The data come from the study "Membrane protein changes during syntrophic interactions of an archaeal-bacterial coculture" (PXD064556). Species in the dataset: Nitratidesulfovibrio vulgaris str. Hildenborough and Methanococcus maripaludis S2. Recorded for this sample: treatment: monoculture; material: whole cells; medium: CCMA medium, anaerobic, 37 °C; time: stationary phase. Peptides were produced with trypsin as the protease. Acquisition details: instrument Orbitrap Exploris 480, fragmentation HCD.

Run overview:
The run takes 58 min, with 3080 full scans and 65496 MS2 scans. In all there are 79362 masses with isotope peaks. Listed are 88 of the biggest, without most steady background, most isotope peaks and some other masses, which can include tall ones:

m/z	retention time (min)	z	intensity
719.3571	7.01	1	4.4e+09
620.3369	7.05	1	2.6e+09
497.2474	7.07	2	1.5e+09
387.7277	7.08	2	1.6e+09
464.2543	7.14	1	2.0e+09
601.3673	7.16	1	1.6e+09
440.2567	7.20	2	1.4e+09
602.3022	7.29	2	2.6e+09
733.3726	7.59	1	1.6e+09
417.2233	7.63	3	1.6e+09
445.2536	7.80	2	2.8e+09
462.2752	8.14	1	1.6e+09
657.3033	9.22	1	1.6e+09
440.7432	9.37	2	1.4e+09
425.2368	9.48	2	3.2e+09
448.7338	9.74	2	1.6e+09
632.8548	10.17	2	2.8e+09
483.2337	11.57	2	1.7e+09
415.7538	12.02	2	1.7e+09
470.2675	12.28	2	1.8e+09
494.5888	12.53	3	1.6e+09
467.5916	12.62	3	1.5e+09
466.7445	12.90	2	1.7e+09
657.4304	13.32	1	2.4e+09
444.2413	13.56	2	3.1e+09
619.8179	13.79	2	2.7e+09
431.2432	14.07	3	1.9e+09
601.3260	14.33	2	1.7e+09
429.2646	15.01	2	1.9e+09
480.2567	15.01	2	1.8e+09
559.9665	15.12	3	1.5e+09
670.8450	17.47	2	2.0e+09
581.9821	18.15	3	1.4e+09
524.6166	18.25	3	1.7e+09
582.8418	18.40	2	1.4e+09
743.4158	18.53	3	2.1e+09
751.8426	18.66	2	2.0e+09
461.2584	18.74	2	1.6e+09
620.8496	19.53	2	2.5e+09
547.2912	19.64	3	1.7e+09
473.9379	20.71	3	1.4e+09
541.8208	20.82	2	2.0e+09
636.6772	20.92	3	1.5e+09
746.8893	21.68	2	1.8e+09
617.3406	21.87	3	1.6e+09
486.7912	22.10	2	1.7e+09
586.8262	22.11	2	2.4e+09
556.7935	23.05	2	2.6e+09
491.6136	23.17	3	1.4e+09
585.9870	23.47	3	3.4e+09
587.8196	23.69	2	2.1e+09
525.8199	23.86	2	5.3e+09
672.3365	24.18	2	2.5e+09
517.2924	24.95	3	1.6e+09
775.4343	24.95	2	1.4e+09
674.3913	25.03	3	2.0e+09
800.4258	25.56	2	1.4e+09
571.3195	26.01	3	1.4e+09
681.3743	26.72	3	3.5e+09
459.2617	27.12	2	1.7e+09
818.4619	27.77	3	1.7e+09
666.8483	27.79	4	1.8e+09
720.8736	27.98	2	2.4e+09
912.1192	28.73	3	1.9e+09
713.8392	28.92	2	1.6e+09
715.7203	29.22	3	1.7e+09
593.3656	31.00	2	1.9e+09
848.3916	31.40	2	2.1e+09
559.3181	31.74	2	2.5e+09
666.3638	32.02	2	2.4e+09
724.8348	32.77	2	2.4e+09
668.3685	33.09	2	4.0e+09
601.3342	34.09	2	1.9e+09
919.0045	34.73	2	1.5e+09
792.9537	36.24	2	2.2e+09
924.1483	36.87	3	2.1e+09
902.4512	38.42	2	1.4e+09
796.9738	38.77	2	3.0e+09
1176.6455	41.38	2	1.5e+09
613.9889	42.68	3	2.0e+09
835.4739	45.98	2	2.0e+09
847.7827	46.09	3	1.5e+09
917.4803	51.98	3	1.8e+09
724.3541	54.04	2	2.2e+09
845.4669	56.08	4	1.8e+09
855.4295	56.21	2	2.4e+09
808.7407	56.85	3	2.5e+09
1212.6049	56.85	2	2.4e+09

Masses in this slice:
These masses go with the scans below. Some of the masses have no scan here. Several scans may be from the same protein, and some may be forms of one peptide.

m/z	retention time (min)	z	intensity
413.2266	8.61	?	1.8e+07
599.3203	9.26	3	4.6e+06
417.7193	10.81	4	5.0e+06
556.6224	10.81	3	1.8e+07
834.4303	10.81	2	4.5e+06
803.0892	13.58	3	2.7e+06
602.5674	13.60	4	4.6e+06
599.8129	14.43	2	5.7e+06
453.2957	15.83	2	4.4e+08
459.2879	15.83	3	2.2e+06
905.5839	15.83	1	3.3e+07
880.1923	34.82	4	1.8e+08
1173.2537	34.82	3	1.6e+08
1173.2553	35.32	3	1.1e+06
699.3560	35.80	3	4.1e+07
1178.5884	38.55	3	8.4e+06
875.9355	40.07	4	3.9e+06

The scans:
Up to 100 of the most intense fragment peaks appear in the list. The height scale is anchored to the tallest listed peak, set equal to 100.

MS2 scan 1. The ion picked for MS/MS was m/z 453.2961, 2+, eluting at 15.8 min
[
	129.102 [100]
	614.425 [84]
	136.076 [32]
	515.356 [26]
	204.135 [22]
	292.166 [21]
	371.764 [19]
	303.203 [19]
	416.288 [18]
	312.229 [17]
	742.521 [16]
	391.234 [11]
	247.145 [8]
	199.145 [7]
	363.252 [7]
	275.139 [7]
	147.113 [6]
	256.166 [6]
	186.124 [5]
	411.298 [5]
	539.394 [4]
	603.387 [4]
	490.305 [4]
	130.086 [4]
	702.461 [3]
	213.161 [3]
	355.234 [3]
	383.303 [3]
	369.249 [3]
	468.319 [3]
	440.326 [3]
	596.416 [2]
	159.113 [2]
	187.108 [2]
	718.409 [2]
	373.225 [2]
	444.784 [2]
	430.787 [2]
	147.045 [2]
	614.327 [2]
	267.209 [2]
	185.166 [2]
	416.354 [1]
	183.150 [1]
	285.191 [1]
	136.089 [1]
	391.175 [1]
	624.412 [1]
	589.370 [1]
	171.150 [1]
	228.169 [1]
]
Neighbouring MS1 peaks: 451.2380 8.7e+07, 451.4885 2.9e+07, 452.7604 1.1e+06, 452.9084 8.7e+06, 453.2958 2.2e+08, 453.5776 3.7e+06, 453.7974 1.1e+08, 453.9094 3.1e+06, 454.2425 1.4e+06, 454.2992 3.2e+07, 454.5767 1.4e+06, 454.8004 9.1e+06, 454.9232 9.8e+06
Sequence: YKVVLVGK
Posterior probability: 0.99
Identified fragments:
129.102 y1-H2O
130.086 y1-NH3
136.076 imm Y
147.113 y1
171.150 int(VV-CO)
185.166 int(VL-CO)
186.124 y2-H2O
187.108 y2-NH3
199.145 int(VV)
204.135 y2
213.161 int(VL)
228.169 int(KV)
275.139 b2-NH3
285.191 y3-H2O
292.166 b2
303.203 y3
312.229 int(VVL)
363.252 y7-NH3++
369.249 int(VLVG)
371.764 y7++
373.225 b3-H2O
391.234 b3
411.298 int(VVLV)
416.288 y4
440.326 int(KVVL)
444.784 parent-NH3++
490.305 b4
515.356 y5
603.387 b5
614.425 y6
702.461 b6
742.521 y7

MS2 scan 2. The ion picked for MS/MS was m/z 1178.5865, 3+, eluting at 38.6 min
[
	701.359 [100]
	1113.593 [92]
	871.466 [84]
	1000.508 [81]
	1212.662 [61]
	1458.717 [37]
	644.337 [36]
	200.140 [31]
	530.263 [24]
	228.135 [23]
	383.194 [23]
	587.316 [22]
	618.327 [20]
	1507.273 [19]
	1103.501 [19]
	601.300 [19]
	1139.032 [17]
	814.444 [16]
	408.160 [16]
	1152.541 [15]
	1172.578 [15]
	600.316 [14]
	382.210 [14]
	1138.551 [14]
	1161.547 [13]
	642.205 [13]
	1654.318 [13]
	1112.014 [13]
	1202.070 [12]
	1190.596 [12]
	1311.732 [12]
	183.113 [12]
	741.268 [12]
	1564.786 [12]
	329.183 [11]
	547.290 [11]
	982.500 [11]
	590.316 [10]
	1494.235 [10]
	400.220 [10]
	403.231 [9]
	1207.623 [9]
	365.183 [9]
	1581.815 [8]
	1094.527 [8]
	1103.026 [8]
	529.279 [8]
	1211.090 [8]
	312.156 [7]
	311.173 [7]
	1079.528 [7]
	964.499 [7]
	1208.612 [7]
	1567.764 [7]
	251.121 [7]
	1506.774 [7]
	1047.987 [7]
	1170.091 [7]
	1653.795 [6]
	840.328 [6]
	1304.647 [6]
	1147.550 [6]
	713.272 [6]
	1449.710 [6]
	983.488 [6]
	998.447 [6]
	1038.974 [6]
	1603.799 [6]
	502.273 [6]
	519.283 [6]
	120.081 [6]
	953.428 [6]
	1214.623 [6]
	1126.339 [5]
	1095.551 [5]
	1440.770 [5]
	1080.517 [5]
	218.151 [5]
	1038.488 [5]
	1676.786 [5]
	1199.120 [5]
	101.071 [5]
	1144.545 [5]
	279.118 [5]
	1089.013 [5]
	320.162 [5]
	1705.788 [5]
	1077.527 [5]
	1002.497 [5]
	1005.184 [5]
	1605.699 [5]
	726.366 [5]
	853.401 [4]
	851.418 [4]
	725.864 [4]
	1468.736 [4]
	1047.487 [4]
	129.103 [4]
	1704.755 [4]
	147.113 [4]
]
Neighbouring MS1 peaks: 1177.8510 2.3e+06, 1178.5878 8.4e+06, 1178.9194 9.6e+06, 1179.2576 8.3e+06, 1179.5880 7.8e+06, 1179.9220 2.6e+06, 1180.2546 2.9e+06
Sequence: QVTAFAPGNHAINFIDEH(ox)DEVVIEGIGGPSGQAK
Posterior probability: 0.70
Identified fragments:
101.071 a1
120.081 imm F
129.103 y1-H2O
147.113 y1
200.140 a2
218.151 y2
228.135 b2
311.173 b3-H2O
312.156 b3-NH3
320.162 int(TAF)
329.183 b3
382.210 b4-H2O
383.194 b4-NH3
400.220 b4
403.231 y4
529.279 b5-H2O
530.263 b5-NH3
547.290 b5
587.316 y6
600.316 b6-H2O
601.300 b6-NH3
618.327 b6
644.337 y7
701.359 y8
725.864 b14-H2O++
726.366 b14-NH3++
814.444 y9
871.466 y10
982.500 y11-H2O
983.488 y11-NH3
1000.508 y11
1038.488 b19-H2O++
1038.974 b19-NH3++
1047.487 b19++
1047.987 b19++ 13C
1103.501 b20-NH3++
1112.014 b20++
1113.593 y12
1152.541 b21-H2O++
1161.547 b21++
1172.578 parent-H2O+++
1190.596 b12-NH3
1202.070 b22-H2O++
1207.623 b12
1211.090 b22++
1212.662 y13
1304.647 b13-NH3
1311.732 y14
1440.770 y15
1449.710 y28-H2O++
1458.717 y28++
1468.736 b14
1494.235 y29++
1564.786 b15-NH3
1567.764 y30++
1581.815 b15
1653.795 y32++

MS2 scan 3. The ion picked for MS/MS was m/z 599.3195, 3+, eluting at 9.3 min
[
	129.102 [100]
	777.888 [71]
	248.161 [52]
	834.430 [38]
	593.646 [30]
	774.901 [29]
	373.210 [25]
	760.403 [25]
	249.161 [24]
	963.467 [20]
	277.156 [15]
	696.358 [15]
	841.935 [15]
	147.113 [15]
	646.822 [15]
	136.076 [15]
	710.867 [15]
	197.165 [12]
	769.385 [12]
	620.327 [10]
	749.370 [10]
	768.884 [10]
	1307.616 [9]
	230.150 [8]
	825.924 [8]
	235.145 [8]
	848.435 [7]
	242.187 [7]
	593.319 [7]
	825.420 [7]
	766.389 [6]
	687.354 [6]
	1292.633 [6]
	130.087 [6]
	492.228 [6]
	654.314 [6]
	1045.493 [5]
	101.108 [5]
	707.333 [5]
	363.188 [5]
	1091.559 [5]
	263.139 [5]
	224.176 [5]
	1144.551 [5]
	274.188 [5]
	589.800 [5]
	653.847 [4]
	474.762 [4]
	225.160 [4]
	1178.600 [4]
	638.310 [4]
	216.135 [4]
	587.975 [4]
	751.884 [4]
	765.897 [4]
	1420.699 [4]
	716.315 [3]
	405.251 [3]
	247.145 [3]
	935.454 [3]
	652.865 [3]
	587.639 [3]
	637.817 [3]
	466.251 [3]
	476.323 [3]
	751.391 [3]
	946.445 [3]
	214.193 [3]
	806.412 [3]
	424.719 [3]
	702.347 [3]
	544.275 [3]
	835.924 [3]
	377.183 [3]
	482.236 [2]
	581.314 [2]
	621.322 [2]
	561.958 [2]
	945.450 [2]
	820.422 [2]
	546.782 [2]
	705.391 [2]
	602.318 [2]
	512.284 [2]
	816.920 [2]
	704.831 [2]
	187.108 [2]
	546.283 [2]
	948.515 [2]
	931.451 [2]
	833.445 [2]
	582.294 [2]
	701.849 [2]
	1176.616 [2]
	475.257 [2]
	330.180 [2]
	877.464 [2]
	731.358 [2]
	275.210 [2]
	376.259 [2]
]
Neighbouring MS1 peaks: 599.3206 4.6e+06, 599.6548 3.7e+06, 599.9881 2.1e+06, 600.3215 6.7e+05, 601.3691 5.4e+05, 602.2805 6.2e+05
Sequence: KIYVNSKDVEKEDTK
Posterior probability: 0.99
Identified fragments:
101.108 a1
129.102 y1-H2O
130.087 y1-NH3
136.076 imm Y
147.113 y1
214.193 a2
216.135 int(SK)
224.176 b2-H2O
225.160 b2-NH3
230.150 y2-H2O
235.145 int(YV-CO)
242.187 b2
248.161 y2
249.161 int(IY-CO)
263.139 int(YV)
277.156 int(IY)
330.180 int(NSK)
363.188 y3
377.183 int(YVN)
405.251 b3
424.719 y7++
466.251 b8-NH3++
474.762 b8++
482.236 y8++
492.228 y4
546.283 y9++
546.782 y9++ 13C
589.800 y10++
593.319 parent-H2O+++
593.646 parent-NH3+++
602.318 y5-H2O
620.327 y5
637.817 y11-H2O++
638.310 y11-NH3++
646.822 y11++
652.865 b11++
687.354 y12-H2O++
696.358 y12++
705.391 b6
731.358 y6-H2O
749.370 y6
765.897 b13-H2O++
766.389 b13-NH3++
768.884 y13-H2O++
769.385 y13-H2O++ 13C
774.901 b13++
777.888 y13++
825.420 b14++
825.924 y14-NH3++
834.430 y14++
848.435 y7
945.450 y8-H2O
946.445 y8-NH3
948.515 b8
963.467 y8
1091.559 y9
1178.600 y10
1292.633 y11

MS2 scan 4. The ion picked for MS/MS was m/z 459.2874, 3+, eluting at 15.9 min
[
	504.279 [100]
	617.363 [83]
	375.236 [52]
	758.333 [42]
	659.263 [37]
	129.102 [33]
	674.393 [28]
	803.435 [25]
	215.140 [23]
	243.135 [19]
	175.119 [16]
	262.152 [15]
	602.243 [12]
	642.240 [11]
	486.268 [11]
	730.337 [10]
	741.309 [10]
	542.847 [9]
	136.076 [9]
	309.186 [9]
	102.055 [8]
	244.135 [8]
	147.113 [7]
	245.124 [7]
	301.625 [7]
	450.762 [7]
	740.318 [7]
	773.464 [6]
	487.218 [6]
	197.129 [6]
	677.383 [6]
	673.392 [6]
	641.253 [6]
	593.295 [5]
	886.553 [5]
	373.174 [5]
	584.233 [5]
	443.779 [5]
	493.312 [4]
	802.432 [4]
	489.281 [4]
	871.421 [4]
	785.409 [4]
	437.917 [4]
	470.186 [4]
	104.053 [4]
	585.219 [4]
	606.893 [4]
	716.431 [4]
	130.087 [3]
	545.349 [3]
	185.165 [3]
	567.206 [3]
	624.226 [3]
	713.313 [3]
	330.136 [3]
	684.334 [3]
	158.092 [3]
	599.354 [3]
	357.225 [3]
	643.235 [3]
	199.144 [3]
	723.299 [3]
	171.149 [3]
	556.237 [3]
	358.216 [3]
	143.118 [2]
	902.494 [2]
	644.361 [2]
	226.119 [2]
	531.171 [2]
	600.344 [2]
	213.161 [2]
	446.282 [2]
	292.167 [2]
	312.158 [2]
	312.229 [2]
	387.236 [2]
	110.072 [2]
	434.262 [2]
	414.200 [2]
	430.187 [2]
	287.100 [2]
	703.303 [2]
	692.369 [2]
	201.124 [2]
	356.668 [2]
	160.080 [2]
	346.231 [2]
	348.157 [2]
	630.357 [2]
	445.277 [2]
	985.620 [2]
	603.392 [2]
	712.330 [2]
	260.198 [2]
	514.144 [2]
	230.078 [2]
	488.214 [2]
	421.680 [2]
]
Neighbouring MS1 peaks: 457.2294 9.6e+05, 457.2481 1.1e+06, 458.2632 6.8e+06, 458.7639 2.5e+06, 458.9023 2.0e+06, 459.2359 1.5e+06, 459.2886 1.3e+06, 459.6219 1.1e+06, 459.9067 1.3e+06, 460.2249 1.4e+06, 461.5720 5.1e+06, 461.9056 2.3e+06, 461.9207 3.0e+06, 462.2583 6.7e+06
Against scan 1, this peptide measures about 470.26 Da heavier. The peaks in common include that scan's b2 and b5. Shifted by that mass: scan 1's y1 to 617.363 (y5 here), y2 to 674.393 (y6 here), y3 to 773.464 (y7 here), y4 to 886.553 (y8 here), y5 to 985.620 (y9 here).
Sequence: YKVVLVGKNSIR
Posterior probability: 0.98
Identified fragments:
136.076 imm Y
158.092 y1-NH3
175.119 y1
292.167 b2
309.186 y5++
312.229 int(VVL)
357.225 y3-H2O
375.236 y3
387.236 y7++
443.779 y8++
489.281 y4
493.312 y9++
542.847 y10++
599.354 y5-H2O
600.344 y5-NH3
603.392 b5
606.893 y11++
617.363 y5
674.393 y6
773.464 y7
886.553 y8
985.620 y9
Probable second peptide in the scan: KDENDGVIEISR [z=3] - y2 262.152, b3 373.174, b4 487.218, y4 504.279, b5 602.243, b6 659.263, y6 716.431, b7 758.333, b8 871.421

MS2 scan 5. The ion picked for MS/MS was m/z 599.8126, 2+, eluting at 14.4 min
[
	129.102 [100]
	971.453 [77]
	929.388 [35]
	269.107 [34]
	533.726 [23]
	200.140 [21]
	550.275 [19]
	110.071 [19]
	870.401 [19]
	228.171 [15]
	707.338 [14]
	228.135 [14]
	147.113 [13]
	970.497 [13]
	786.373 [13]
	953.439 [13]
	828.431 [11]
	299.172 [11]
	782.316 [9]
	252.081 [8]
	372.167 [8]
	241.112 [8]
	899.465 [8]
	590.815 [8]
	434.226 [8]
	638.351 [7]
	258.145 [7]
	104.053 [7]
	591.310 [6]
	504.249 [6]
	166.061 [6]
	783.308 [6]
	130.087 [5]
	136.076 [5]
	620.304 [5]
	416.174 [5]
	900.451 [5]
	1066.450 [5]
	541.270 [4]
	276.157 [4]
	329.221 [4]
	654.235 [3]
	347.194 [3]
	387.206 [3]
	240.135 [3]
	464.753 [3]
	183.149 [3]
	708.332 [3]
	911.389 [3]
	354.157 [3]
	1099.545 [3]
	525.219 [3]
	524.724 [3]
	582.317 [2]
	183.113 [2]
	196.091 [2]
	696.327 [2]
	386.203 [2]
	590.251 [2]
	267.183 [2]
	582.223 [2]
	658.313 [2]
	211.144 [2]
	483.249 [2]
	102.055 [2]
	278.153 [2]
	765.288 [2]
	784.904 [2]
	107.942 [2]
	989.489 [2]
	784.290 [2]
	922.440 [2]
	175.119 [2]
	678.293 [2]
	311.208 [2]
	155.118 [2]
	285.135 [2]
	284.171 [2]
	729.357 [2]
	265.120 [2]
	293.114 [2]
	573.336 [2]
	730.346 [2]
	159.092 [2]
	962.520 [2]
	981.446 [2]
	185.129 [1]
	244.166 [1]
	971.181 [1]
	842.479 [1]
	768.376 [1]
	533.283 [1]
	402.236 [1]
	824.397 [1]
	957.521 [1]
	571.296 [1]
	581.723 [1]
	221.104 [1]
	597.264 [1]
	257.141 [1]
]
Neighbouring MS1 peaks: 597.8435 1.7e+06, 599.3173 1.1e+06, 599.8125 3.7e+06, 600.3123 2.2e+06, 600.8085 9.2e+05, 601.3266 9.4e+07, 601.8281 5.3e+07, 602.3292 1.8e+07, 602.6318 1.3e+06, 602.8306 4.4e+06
Sequence: VKTYSWSAEK
Posterior probability: 0.99
Identified fragments:
102.055 imm E
129.102 y1-H2O
130.087 y1-NH3
136.076 imm Y
147.113 y1
159.092 imm W
211.144 b2-NH3
228.171 b2
258.145 y2-H2O
276.157 y2
311.208 b3-H2O
329.221 b3
347.194 y3
434.226 y4
541.270 y9-H2O++
550.275 y9++
620.304 y5
707.338 y6
870.401 y7
953.439 y8-H2O
971.453 y8
1099.545 y9

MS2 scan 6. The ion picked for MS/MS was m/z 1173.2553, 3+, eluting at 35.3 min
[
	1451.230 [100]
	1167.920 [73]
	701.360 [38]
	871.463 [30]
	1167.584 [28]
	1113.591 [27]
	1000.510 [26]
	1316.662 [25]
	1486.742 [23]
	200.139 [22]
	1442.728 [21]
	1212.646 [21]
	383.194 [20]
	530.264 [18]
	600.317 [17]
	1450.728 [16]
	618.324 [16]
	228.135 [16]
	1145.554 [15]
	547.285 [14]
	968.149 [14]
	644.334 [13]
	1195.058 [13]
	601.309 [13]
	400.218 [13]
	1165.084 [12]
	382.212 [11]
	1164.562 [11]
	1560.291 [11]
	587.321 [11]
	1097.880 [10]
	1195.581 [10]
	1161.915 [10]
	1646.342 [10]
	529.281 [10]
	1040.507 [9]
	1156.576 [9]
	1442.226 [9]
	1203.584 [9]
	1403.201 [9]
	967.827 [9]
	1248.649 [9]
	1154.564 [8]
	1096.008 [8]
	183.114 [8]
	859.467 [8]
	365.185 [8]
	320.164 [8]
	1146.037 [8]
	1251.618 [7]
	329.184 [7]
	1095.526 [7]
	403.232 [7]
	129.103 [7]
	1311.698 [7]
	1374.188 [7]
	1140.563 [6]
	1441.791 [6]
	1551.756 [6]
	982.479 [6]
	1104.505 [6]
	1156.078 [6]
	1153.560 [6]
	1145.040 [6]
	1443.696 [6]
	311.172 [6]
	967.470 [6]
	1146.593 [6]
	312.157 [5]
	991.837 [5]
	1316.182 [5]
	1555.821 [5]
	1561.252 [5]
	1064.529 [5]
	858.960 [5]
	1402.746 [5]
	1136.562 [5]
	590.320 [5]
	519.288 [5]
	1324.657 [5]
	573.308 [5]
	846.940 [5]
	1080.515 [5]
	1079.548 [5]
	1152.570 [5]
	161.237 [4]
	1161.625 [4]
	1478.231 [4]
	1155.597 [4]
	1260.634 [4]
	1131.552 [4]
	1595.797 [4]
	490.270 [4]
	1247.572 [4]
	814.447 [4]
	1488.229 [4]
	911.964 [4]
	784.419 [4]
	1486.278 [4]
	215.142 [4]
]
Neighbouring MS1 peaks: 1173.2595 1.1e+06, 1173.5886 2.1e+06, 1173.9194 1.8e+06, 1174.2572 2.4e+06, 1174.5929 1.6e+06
Sequence: QVTAFAPGNHAINFIDEHDEVVIEGIGGPSGQAK
Posterior probability: 0.99
Identified fragments:
129.103 y1-H2O
200.139 a2
228.135 b2
311.172 b3-H2O
312.157 b3-NH3
320.164 int(TAF)
329.184 b3
382.212 b4-H2O
383.194 b4-NH3
400.218 b4
403.232 y4
490.270 y5
529.281 b5-H2O
530.264 b5-NH3
547.285 b5
587.321 y6
600.317 b6-H2O
601.309 b6-NH3
618.324 b6
644.334 y7
701.360 y8
814.447 y9
846.940 y17++
871.463 y10
982.479 y11-H2O
1000.510 y11
1113.591 y12
1145.040 b21-NH3++
1153.560 b21++
1156.078 y22++
1156.576 y22++ 13C
1167.584 parent-NH3+++
1167.920 parent-NH3+++ 13C
1203.584 y23-H2O++
1212.646 y13
1316.662 y25++
1442.226 y28-NH3++
1442.728 y28-NH3++ 13C
1450.728 y28++
1555.821 y16

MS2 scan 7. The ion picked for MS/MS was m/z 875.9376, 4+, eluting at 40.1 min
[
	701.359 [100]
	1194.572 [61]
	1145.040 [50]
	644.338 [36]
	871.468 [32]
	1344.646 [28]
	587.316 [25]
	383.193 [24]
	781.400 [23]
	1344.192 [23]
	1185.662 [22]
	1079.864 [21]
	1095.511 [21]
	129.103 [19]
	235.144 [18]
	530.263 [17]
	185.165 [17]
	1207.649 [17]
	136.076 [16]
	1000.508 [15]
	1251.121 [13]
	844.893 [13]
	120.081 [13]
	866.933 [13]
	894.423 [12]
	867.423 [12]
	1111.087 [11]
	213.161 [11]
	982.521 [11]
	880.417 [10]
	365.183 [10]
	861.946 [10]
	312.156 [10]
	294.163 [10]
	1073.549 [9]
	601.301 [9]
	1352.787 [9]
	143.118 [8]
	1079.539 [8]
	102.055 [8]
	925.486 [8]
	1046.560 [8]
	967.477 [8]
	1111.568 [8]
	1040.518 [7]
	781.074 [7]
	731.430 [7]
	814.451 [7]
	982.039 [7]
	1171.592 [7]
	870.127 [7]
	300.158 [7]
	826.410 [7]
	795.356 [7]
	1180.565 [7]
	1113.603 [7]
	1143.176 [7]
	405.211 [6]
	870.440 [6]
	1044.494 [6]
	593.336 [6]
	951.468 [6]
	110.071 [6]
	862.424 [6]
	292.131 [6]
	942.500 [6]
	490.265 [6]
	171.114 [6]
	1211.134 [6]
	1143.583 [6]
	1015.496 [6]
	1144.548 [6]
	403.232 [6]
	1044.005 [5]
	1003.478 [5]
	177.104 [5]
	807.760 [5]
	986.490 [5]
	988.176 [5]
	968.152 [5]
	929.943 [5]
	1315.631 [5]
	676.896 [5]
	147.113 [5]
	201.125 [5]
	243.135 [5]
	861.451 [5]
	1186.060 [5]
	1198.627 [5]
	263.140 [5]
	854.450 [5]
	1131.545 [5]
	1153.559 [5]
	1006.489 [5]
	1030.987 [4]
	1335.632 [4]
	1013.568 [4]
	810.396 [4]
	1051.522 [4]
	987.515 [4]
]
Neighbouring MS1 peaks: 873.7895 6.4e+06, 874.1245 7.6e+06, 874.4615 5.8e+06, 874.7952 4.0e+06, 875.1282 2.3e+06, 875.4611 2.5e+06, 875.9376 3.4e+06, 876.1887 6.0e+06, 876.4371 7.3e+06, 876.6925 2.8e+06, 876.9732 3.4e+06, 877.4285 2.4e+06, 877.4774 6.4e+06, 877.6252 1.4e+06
Compared with scan 6, this peptide measures about 17.02 Da lighter. Shared peaks include scan 6's y5, y6, y7, y8, y9, y10, y11 and y12. Shifted by that mass, divided by the ion's charge: that scan's b3 to 312.156, b4 to 383.193, b5 to 530.263, b6 to 601.301, b21++ to 1145.040.
Sequence: (pyro)-QVTAFAPGNHAINFIDEHDEVVIEGIGGPSGQAK
Posterior probability: 0.99
Identified fragments:
102.055 imm E
110.071 imm H
120.081 imm F
129.103 y1-H2O
143.118 int(GI-CO)
147.113 y1
171.114 int(GI)
185.165 int(VI-CO)
201.125 y2-NH3
213.161 int(VI)
243.135 int(IE)
294.163 y6++
300.158 int(IEG)
312.156 b3
365.183 b4-H2O
383.193 b4
403.232 y4
490.265 y5
530.263 b5
587.316 y6
601.301 b6
644.338 y7
701.359 y8
814.451 y9
854.450 y10-NH3
871.468 y10
967.477 y28+++
1000.508 y11
1006.489 b10
1030.987 b19++
1095.511 b20++
1113.603 y12
1145.040 b21++
1186.060 b22-NH3++
1194.572 b22++
1251.121 b23++
1315.631 b24++
1335.632 b25-NH3++

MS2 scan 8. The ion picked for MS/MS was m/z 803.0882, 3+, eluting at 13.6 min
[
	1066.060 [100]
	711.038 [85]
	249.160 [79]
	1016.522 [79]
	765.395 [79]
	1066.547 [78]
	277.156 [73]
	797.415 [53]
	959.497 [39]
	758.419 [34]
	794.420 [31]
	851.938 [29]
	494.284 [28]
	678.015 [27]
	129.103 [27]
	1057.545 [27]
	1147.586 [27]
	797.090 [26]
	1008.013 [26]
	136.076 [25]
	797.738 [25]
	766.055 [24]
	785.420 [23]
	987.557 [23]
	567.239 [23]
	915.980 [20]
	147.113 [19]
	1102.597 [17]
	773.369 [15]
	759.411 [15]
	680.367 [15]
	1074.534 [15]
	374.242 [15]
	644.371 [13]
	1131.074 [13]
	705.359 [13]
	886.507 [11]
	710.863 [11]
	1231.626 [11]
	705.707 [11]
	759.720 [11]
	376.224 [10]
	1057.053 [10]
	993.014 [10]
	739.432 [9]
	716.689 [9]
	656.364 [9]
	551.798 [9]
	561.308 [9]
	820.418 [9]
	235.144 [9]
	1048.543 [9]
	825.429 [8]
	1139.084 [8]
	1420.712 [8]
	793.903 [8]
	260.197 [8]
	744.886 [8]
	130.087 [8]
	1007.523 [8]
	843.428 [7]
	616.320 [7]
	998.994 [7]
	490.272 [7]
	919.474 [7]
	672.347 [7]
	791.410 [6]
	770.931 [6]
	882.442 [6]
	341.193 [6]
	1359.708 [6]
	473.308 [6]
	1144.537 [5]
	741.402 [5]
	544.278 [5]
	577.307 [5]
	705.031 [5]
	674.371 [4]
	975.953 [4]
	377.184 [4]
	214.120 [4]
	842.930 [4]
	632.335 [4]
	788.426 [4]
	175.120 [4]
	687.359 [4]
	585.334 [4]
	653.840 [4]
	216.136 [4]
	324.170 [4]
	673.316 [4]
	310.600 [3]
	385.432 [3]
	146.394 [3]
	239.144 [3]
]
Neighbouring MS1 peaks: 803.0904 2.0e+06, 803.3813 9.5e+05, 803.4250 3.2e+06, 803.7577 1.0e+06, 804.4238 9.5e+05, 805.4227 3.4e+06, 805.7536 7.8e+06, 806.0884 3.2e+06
Sequence: IYVNSKDVEKEDTKNGNVNLK
Posterior probability: 0.99
Identified fragments:
129.103 y1-H2O
130.087 y1-NH3
136.076 imm Y
147.113 y1
214.120 int(VN)
216.136 int(SK)
249.160 a2
260.197 y2
277.156 b2
374.242 y3
376.224 b3
377.184 int(YVN)
473.308 y4
490.272 b4
494.284 y9++
551.798 y10++
577.307 b5
616.320 y11++
644.371 y6
678.015 y18+++
680.367 y12++
710.863 b12++
711.038 y19+++
741.402 y7-NH3
744.886 y13++
758.419 y7
765.395 y20+++
785.420 y14-H2O++
794.420 y14++
797.090 parent-H2O+++
797.415 parent-NH3+++
820.418 b7
825.429 b14++
842.930 y15-H2O++
843.428 y15-NH3++
851.938 y15++
882.442 b15++
886.507 y8
915.980 y16++
919.474 b8
959.497 y17++
987.557 y9
1007.523 y18-H2O++
1008.013 y18-NH3++
1016.522 y18++
1048.543 b9
1057.053 y19-H2O++
1057.545 y19-NH3++
1066.060 y19++
1074.534 b19++
1102.597 y10
1131.074 b20++
1139.084 y20-NH3++
1147.586 y20++
1231.626 y11
1359.708 y12
1420.712 b12

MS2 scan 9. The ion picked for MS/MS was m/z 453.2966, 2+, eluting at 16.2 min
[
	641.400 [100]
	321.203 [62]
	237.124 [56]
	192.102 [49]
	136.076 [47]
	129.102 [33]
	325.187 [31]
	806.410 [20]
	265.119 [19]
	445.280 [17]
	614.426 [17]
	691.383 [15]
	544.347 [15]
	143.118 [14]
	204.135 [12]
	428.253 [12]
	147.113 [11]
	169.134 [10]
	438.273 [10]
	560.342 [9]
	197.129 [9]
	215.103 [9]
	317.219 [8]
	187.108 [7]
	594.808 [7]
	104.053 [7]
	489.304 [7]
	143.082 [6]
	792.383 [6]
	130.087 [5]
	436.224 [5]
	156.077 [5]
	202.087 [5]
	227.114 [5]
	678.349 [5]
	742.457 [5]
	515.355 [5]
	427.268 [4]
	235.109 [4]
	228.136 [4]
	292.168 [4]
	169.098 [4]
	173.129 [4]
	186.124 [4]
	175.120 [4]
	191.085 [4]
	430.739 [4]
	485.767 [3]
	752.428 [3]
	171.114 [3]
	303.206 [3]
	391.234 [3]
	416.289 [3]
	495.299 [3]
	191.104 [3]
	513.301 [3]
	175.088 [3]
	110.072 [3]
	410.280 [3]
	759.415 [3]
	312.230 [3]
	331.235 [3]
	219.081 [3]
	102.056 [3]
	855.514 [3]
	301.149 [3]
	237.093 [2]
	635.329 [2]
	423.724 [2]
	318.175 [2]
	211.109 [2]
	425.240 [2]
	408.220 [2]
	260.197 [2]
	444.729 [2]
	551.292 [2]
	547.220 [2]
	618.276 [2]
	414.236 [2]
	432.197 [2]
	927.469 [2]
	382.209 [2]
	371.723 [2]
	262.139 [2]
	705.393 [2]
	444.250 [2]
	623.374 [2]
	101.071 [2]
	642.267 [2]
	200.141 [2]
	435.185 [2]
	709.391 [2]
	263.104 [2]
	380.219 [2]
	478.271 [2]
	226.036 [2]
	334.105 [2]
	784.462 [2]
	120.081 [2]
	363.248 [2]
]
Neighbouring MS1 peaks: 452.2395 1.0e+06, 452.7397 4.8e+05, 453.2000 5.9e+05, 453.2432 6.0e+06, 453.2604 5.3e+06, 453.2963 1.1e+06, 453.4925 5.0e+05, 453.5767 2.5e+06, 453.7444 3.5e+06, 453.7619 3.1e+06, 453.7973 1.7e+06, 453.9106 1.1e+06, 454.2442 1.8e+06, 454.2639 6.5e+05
The same precursor as scan 1 and at about the same time. The peaks in common include scan 1's b2, b3, y1, y2, y3, y4, y5 and y6.
Sequence: YKVVLVGK
Posterior probability: 0.99
Identified fragments:
129.102 y1-H2O
130.087 y1-NH3
136.076 imm Y
147.113 y1
186.124 y2-H2O
187.108 y2-NH3
204.135 y2
292.168 b2
303.206 y3
363.248 y7-NH3++
371.723 b7-NH3++
391.234 b3
416.289 y4
515.355 y5
614.426 y6
742.457 b7-NH3
Probable second peptide in the scan: VDMASAAIK [z=2] - b2 215.103, y2 260.197, y3 331.235, y5 489.304, y6 560.342, y7 691.383, y8 806.410

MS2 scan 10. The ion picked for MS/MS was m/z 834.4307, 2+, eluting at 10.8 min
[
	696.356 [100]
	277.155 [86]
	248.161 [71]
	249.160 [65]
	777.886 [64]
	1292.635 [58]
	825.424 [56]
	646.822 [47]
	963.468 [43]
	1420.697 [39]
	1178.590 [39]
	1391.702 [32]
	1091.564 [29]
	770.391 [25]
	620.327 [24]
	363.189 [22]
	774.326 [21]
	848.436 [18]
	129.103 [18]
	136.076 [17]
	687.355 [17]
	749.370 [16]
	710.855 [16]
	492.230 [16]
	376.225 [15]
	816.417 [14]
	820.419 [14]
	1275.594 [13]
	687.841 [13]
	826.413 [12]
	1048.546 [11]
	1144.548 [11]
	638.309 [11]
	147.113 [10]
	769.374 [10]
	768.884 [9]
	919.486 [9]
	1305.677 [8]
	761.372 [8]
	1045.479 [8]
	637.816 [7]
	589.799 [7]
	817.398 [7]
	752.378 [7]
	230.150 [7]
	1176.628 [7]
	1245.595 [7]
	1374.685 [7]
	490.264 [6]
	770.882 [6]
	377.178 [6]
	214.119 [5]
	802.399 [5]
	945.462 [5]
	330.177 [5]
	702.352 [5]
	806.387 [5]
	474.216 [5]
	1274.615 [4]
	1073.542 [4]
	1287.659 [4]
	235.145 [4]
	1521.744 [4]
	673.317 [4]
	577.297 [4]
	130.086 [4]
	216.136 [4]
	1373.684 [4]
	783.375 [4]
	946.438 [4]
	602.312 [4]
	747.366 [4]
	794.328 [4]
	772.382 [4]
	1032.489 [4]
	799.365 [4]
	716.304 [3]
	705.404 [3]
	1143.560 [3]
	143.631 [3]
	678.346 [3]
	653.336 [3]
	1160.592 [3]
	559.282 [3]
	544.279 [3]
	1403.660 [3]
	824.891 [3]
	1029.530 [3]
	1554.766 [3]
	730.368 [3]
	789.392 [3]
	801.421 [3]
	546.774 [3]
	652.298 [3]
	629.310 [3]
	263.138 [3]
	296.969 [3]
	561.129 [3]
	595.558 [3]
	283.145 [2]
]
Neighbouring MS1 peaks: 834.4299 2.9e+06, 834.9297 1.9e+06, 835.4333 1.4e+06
Against scan 3, this peptide measures about 128.09 Da lighter. Recurring here: scan 3's y8, y9, y10, y10++, y11, y11++, y12++ and y13++. Moved by the same mass, divided by the ion's charge: scan 3's b3 to 277.155 (b2 here), b6 to 577.297 (b5 here), b8 to 820.419 (b7 here), b13++ to 710.855 (b12++ here), b14++ to 761.372 (b13++ here).
Sequence: IYVNSKDVEKEDTK
Posterior probability: 0.99
Identified fragments:
129.103 y1-H2O
130.086 y1-NH3
136.076 imm Y
147.113 y1
214.119 int(VN)
216.136 int(SK)
230.150 y2-H2O
235.145 int(YV-CO)
248.161 y2
249.160 a2
263.138 int(YV)
277.155 b2
330.177 int(NSK)
363.189 y3
376.225 b3
474.216 y4-H2O
490.264 b4
492.230 y4
559.282 b5-H2O
577.297 b5
589.799 y10++
602.312 y5-H2O
620.327 y5
637.816 y11-H2O++
638.309 y11-NH3++
646.822 y11++
653.336 b11++
687.355 y12-H2O++
687.841 y12-NH3++
696.356 y12++
705.404 b6
710.855 b12++
749.370 y6
752.378 b13-H2O++
761.372 b13++
768.884 y13-H2O++
769.374 y13-NH3++
777.886 y13++
820.419 b7
825.424 parent-H2O++
848.436 y7
919.486 b8
945.462 y8-H2O
946.438 y8-NH3
963.468 y8
1048.546 b9
1073.542 y9-H2O
1091.564 y9
1160.592 y10-H2O
1176.628 b10
1178.590 y10
1274.615 y11-H2O
1275.594 y11-NH3
1287.659 b11-H2O
1292.635 y11
1305.677 b11
1373.684 y12-H2O
1374.685 y12-NH3
1391.702 y12
1403.660 b12-NH3
1420.697 b12
1521.744 b13
1554.766 y13

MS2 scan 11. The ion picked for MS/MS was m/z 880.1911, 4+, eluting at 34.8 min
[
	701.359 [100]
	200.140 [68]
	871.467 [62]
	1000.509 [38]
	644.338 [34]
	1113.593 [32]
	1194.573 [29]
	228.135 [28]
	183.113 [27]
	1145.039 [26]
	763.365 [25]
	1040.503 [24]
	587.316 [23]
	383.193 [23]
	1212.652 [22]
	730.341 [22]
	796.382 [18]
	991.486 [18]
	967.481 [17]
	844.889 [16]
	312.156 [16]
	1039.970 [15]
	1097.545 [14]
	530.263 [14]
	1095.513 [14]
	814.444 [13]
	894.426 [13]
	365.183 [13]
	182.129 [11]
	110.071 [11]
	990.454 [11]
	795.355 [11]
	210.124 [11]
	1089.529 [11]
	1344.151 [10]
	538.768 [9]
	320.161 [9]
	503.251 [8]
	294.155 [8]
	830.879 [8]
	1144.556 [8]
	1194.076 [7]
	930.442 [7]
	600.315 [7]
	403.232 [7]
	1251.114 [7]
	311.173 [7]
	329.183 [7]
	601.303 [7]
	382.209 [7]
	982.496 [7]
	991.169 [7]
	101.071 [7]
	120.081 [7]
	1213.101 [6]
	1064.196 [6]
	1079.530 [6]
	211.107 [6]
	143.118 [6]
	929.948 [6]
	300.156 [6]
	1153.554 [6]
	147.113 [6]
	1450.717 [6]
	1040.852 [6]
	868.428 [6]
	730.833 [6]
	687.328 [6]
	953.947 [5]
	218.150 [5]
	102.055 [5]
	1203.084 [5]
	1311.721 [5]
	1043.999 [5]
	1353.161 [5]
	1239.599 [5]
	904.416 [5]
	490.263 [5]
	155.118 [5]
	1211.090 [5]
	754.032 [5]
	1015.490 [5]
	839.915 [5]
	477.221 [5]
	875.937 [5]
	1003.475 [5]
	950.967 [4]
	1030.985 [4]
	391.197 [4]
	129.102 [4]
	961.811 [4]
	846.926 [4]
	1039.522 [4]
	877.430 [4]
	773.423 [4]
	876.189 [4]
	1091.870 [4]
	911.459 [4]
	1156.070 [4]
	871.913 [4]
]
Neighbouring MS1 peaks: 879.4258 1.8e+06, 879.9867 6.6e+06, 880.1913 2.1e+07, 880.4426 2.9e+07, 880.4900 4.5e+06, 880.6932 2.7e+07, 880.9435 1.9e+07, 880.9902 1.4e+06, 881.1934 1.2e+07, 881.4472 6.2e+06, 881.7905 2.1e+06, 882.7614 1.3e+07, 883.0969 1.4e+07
Same neutral mass as scan 6, at another charge. The peaks in common include scan 6's y9, y10, y11, y12, y13, y17++, y22++ and y28++.
Sequence: QVTAFAPGNHAINFIDEHDEVVIEGIGGPSGQAK
Posterior probability: 0.99
Identified fragments:
101.071 a1
102.055 imm E
110.071 imm H
120.081 imm F
129.102 y1-H2O
147.113 y1
200.140 a2
210.124 b2-H2O
211.107 b2-NH3
218.150 y2
228.135 b2
300.156 int(IEG)
311.173 b3-H2O
312.156 b3-NH3
320.161 int(TAF)
329.183 b3
382.209 b4-H2O
383.193 b4-NH3
391.197 int(TAFA)
403.232 y4
477.221 int(PGNHA)
490.263 y5
503.251 b10-H2O++
530.263 b5-NH3
538.768 b11-H2O++
587.316 y6
600.315 b6-H2O
601.303 b6-NH3
644.338 y7
701.359 y8
814.444 y9
846.926 y17++
868.428 b9-H2O
871.467 y10
875.937 parent-NH3++++
876.189 parent-NH3++++ 13C
911.459 y18++
967.481 y28+++
982.496 y11-H2O
1000.509 y11
1030.985 b19-NH3++
1097.545 y32+++
1113.593 y12
1145.039 b21-NH3++
1153.554 b21++
1156.070 y22++
1194.076 b22-H2O++
1194.573 b22-NH3++
1203.084 b22++
1212.652 y13
1251.114 b23-NH3++
1311.721 y14
1344.151 b25-NH3++
1450.717 y28++

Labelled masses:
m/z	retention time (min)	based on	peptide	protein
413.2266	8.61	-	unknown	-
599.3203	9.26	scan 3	KIYVNSKDVEKEDTK	TonB-dependent receptor protein:Formate dehydrogenase, subunit FdhD (Q6LXW3)
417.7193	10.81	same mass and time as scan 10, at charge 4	IYVNSKDVEKEDTK	TonB-dependent receptor protein:Formate dehydrogenase, subunit FdhD (Q6LXW3)
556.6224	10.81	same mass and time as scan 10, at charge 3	IYVNSKDVEKEDTK	TonB-dependent receptor protein:Formate dehydrogenase, subunit FdhD (Q6LXW3)
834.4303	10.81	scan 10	IYVNSKDVEKEDTK	TonB-dependent receptor protein:Formate dehydrogenase, subunit FdhD (Q6LXW3)
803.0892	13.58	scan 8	IYVNSKDVEKEDTKNGNVNLK	TonB-dependent receptor protein:Formate dehydrogenase, subunit FdhD (Q6LXW3)
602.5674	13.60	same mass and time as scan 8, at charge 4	IYVNSKDVEKEDTKNGNVNLK	TonB-dependent receptor protein:Formate dehydrogenase, subunit FdhD (Q6LXW3)
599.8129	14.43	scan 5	VKTYSWSAEK	TonB-dependent receptor protein:Formate dehydrogenase, subunit FdhD (Q6LXW3)
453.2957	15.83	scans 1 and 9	YKVVLVGK	rps12
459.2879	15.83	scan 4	YKVVLVGKNSIR	rps12
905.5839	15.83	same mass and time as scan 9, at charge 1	YKVVLVGK	rps12
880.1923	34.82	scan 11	QVTAFAPGNHAINFIDEHDEVVIEGIGGPSGQAK	rps12
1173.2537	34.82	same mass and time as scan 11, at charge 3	QVTAFAPGNHAINFIDEHDEVVIEGIGGPSGQAK	rps12
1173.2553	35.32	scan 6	QVTAFAPGNHAINFIDEHDEVVIEGIGGPSGQAK	rps12
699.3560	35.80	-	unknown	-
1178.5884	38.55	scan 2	QVTAFAPGNHAINFIDEH(ox)DEVVIEGIGGPSGQAK (uncertain)	rps12, if the peptide is right
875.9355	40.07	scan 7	(pyro)-QVTAFAPGNHAINFIDEHDEVVIEGIGGPSGQAK	rps12

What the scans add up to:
- Scans 1, 4, 6, 7, 9 and 11: 3 peptides of Small ribosomal subunit protein uS12 (rps12, Q6LXI4). These scans cover residues 83-116 and 124-135 of its 147 residues. Scan 2 may belong here too.
- Scans 3, 5, 8 and 10: 4 peptides of TonB-dependent receptor protein:Formate dehydrogenase, subunit FdhD (MMP1233, Q6LXW3). These scans cover residues 16-25 and 87-108 of its 241 residues.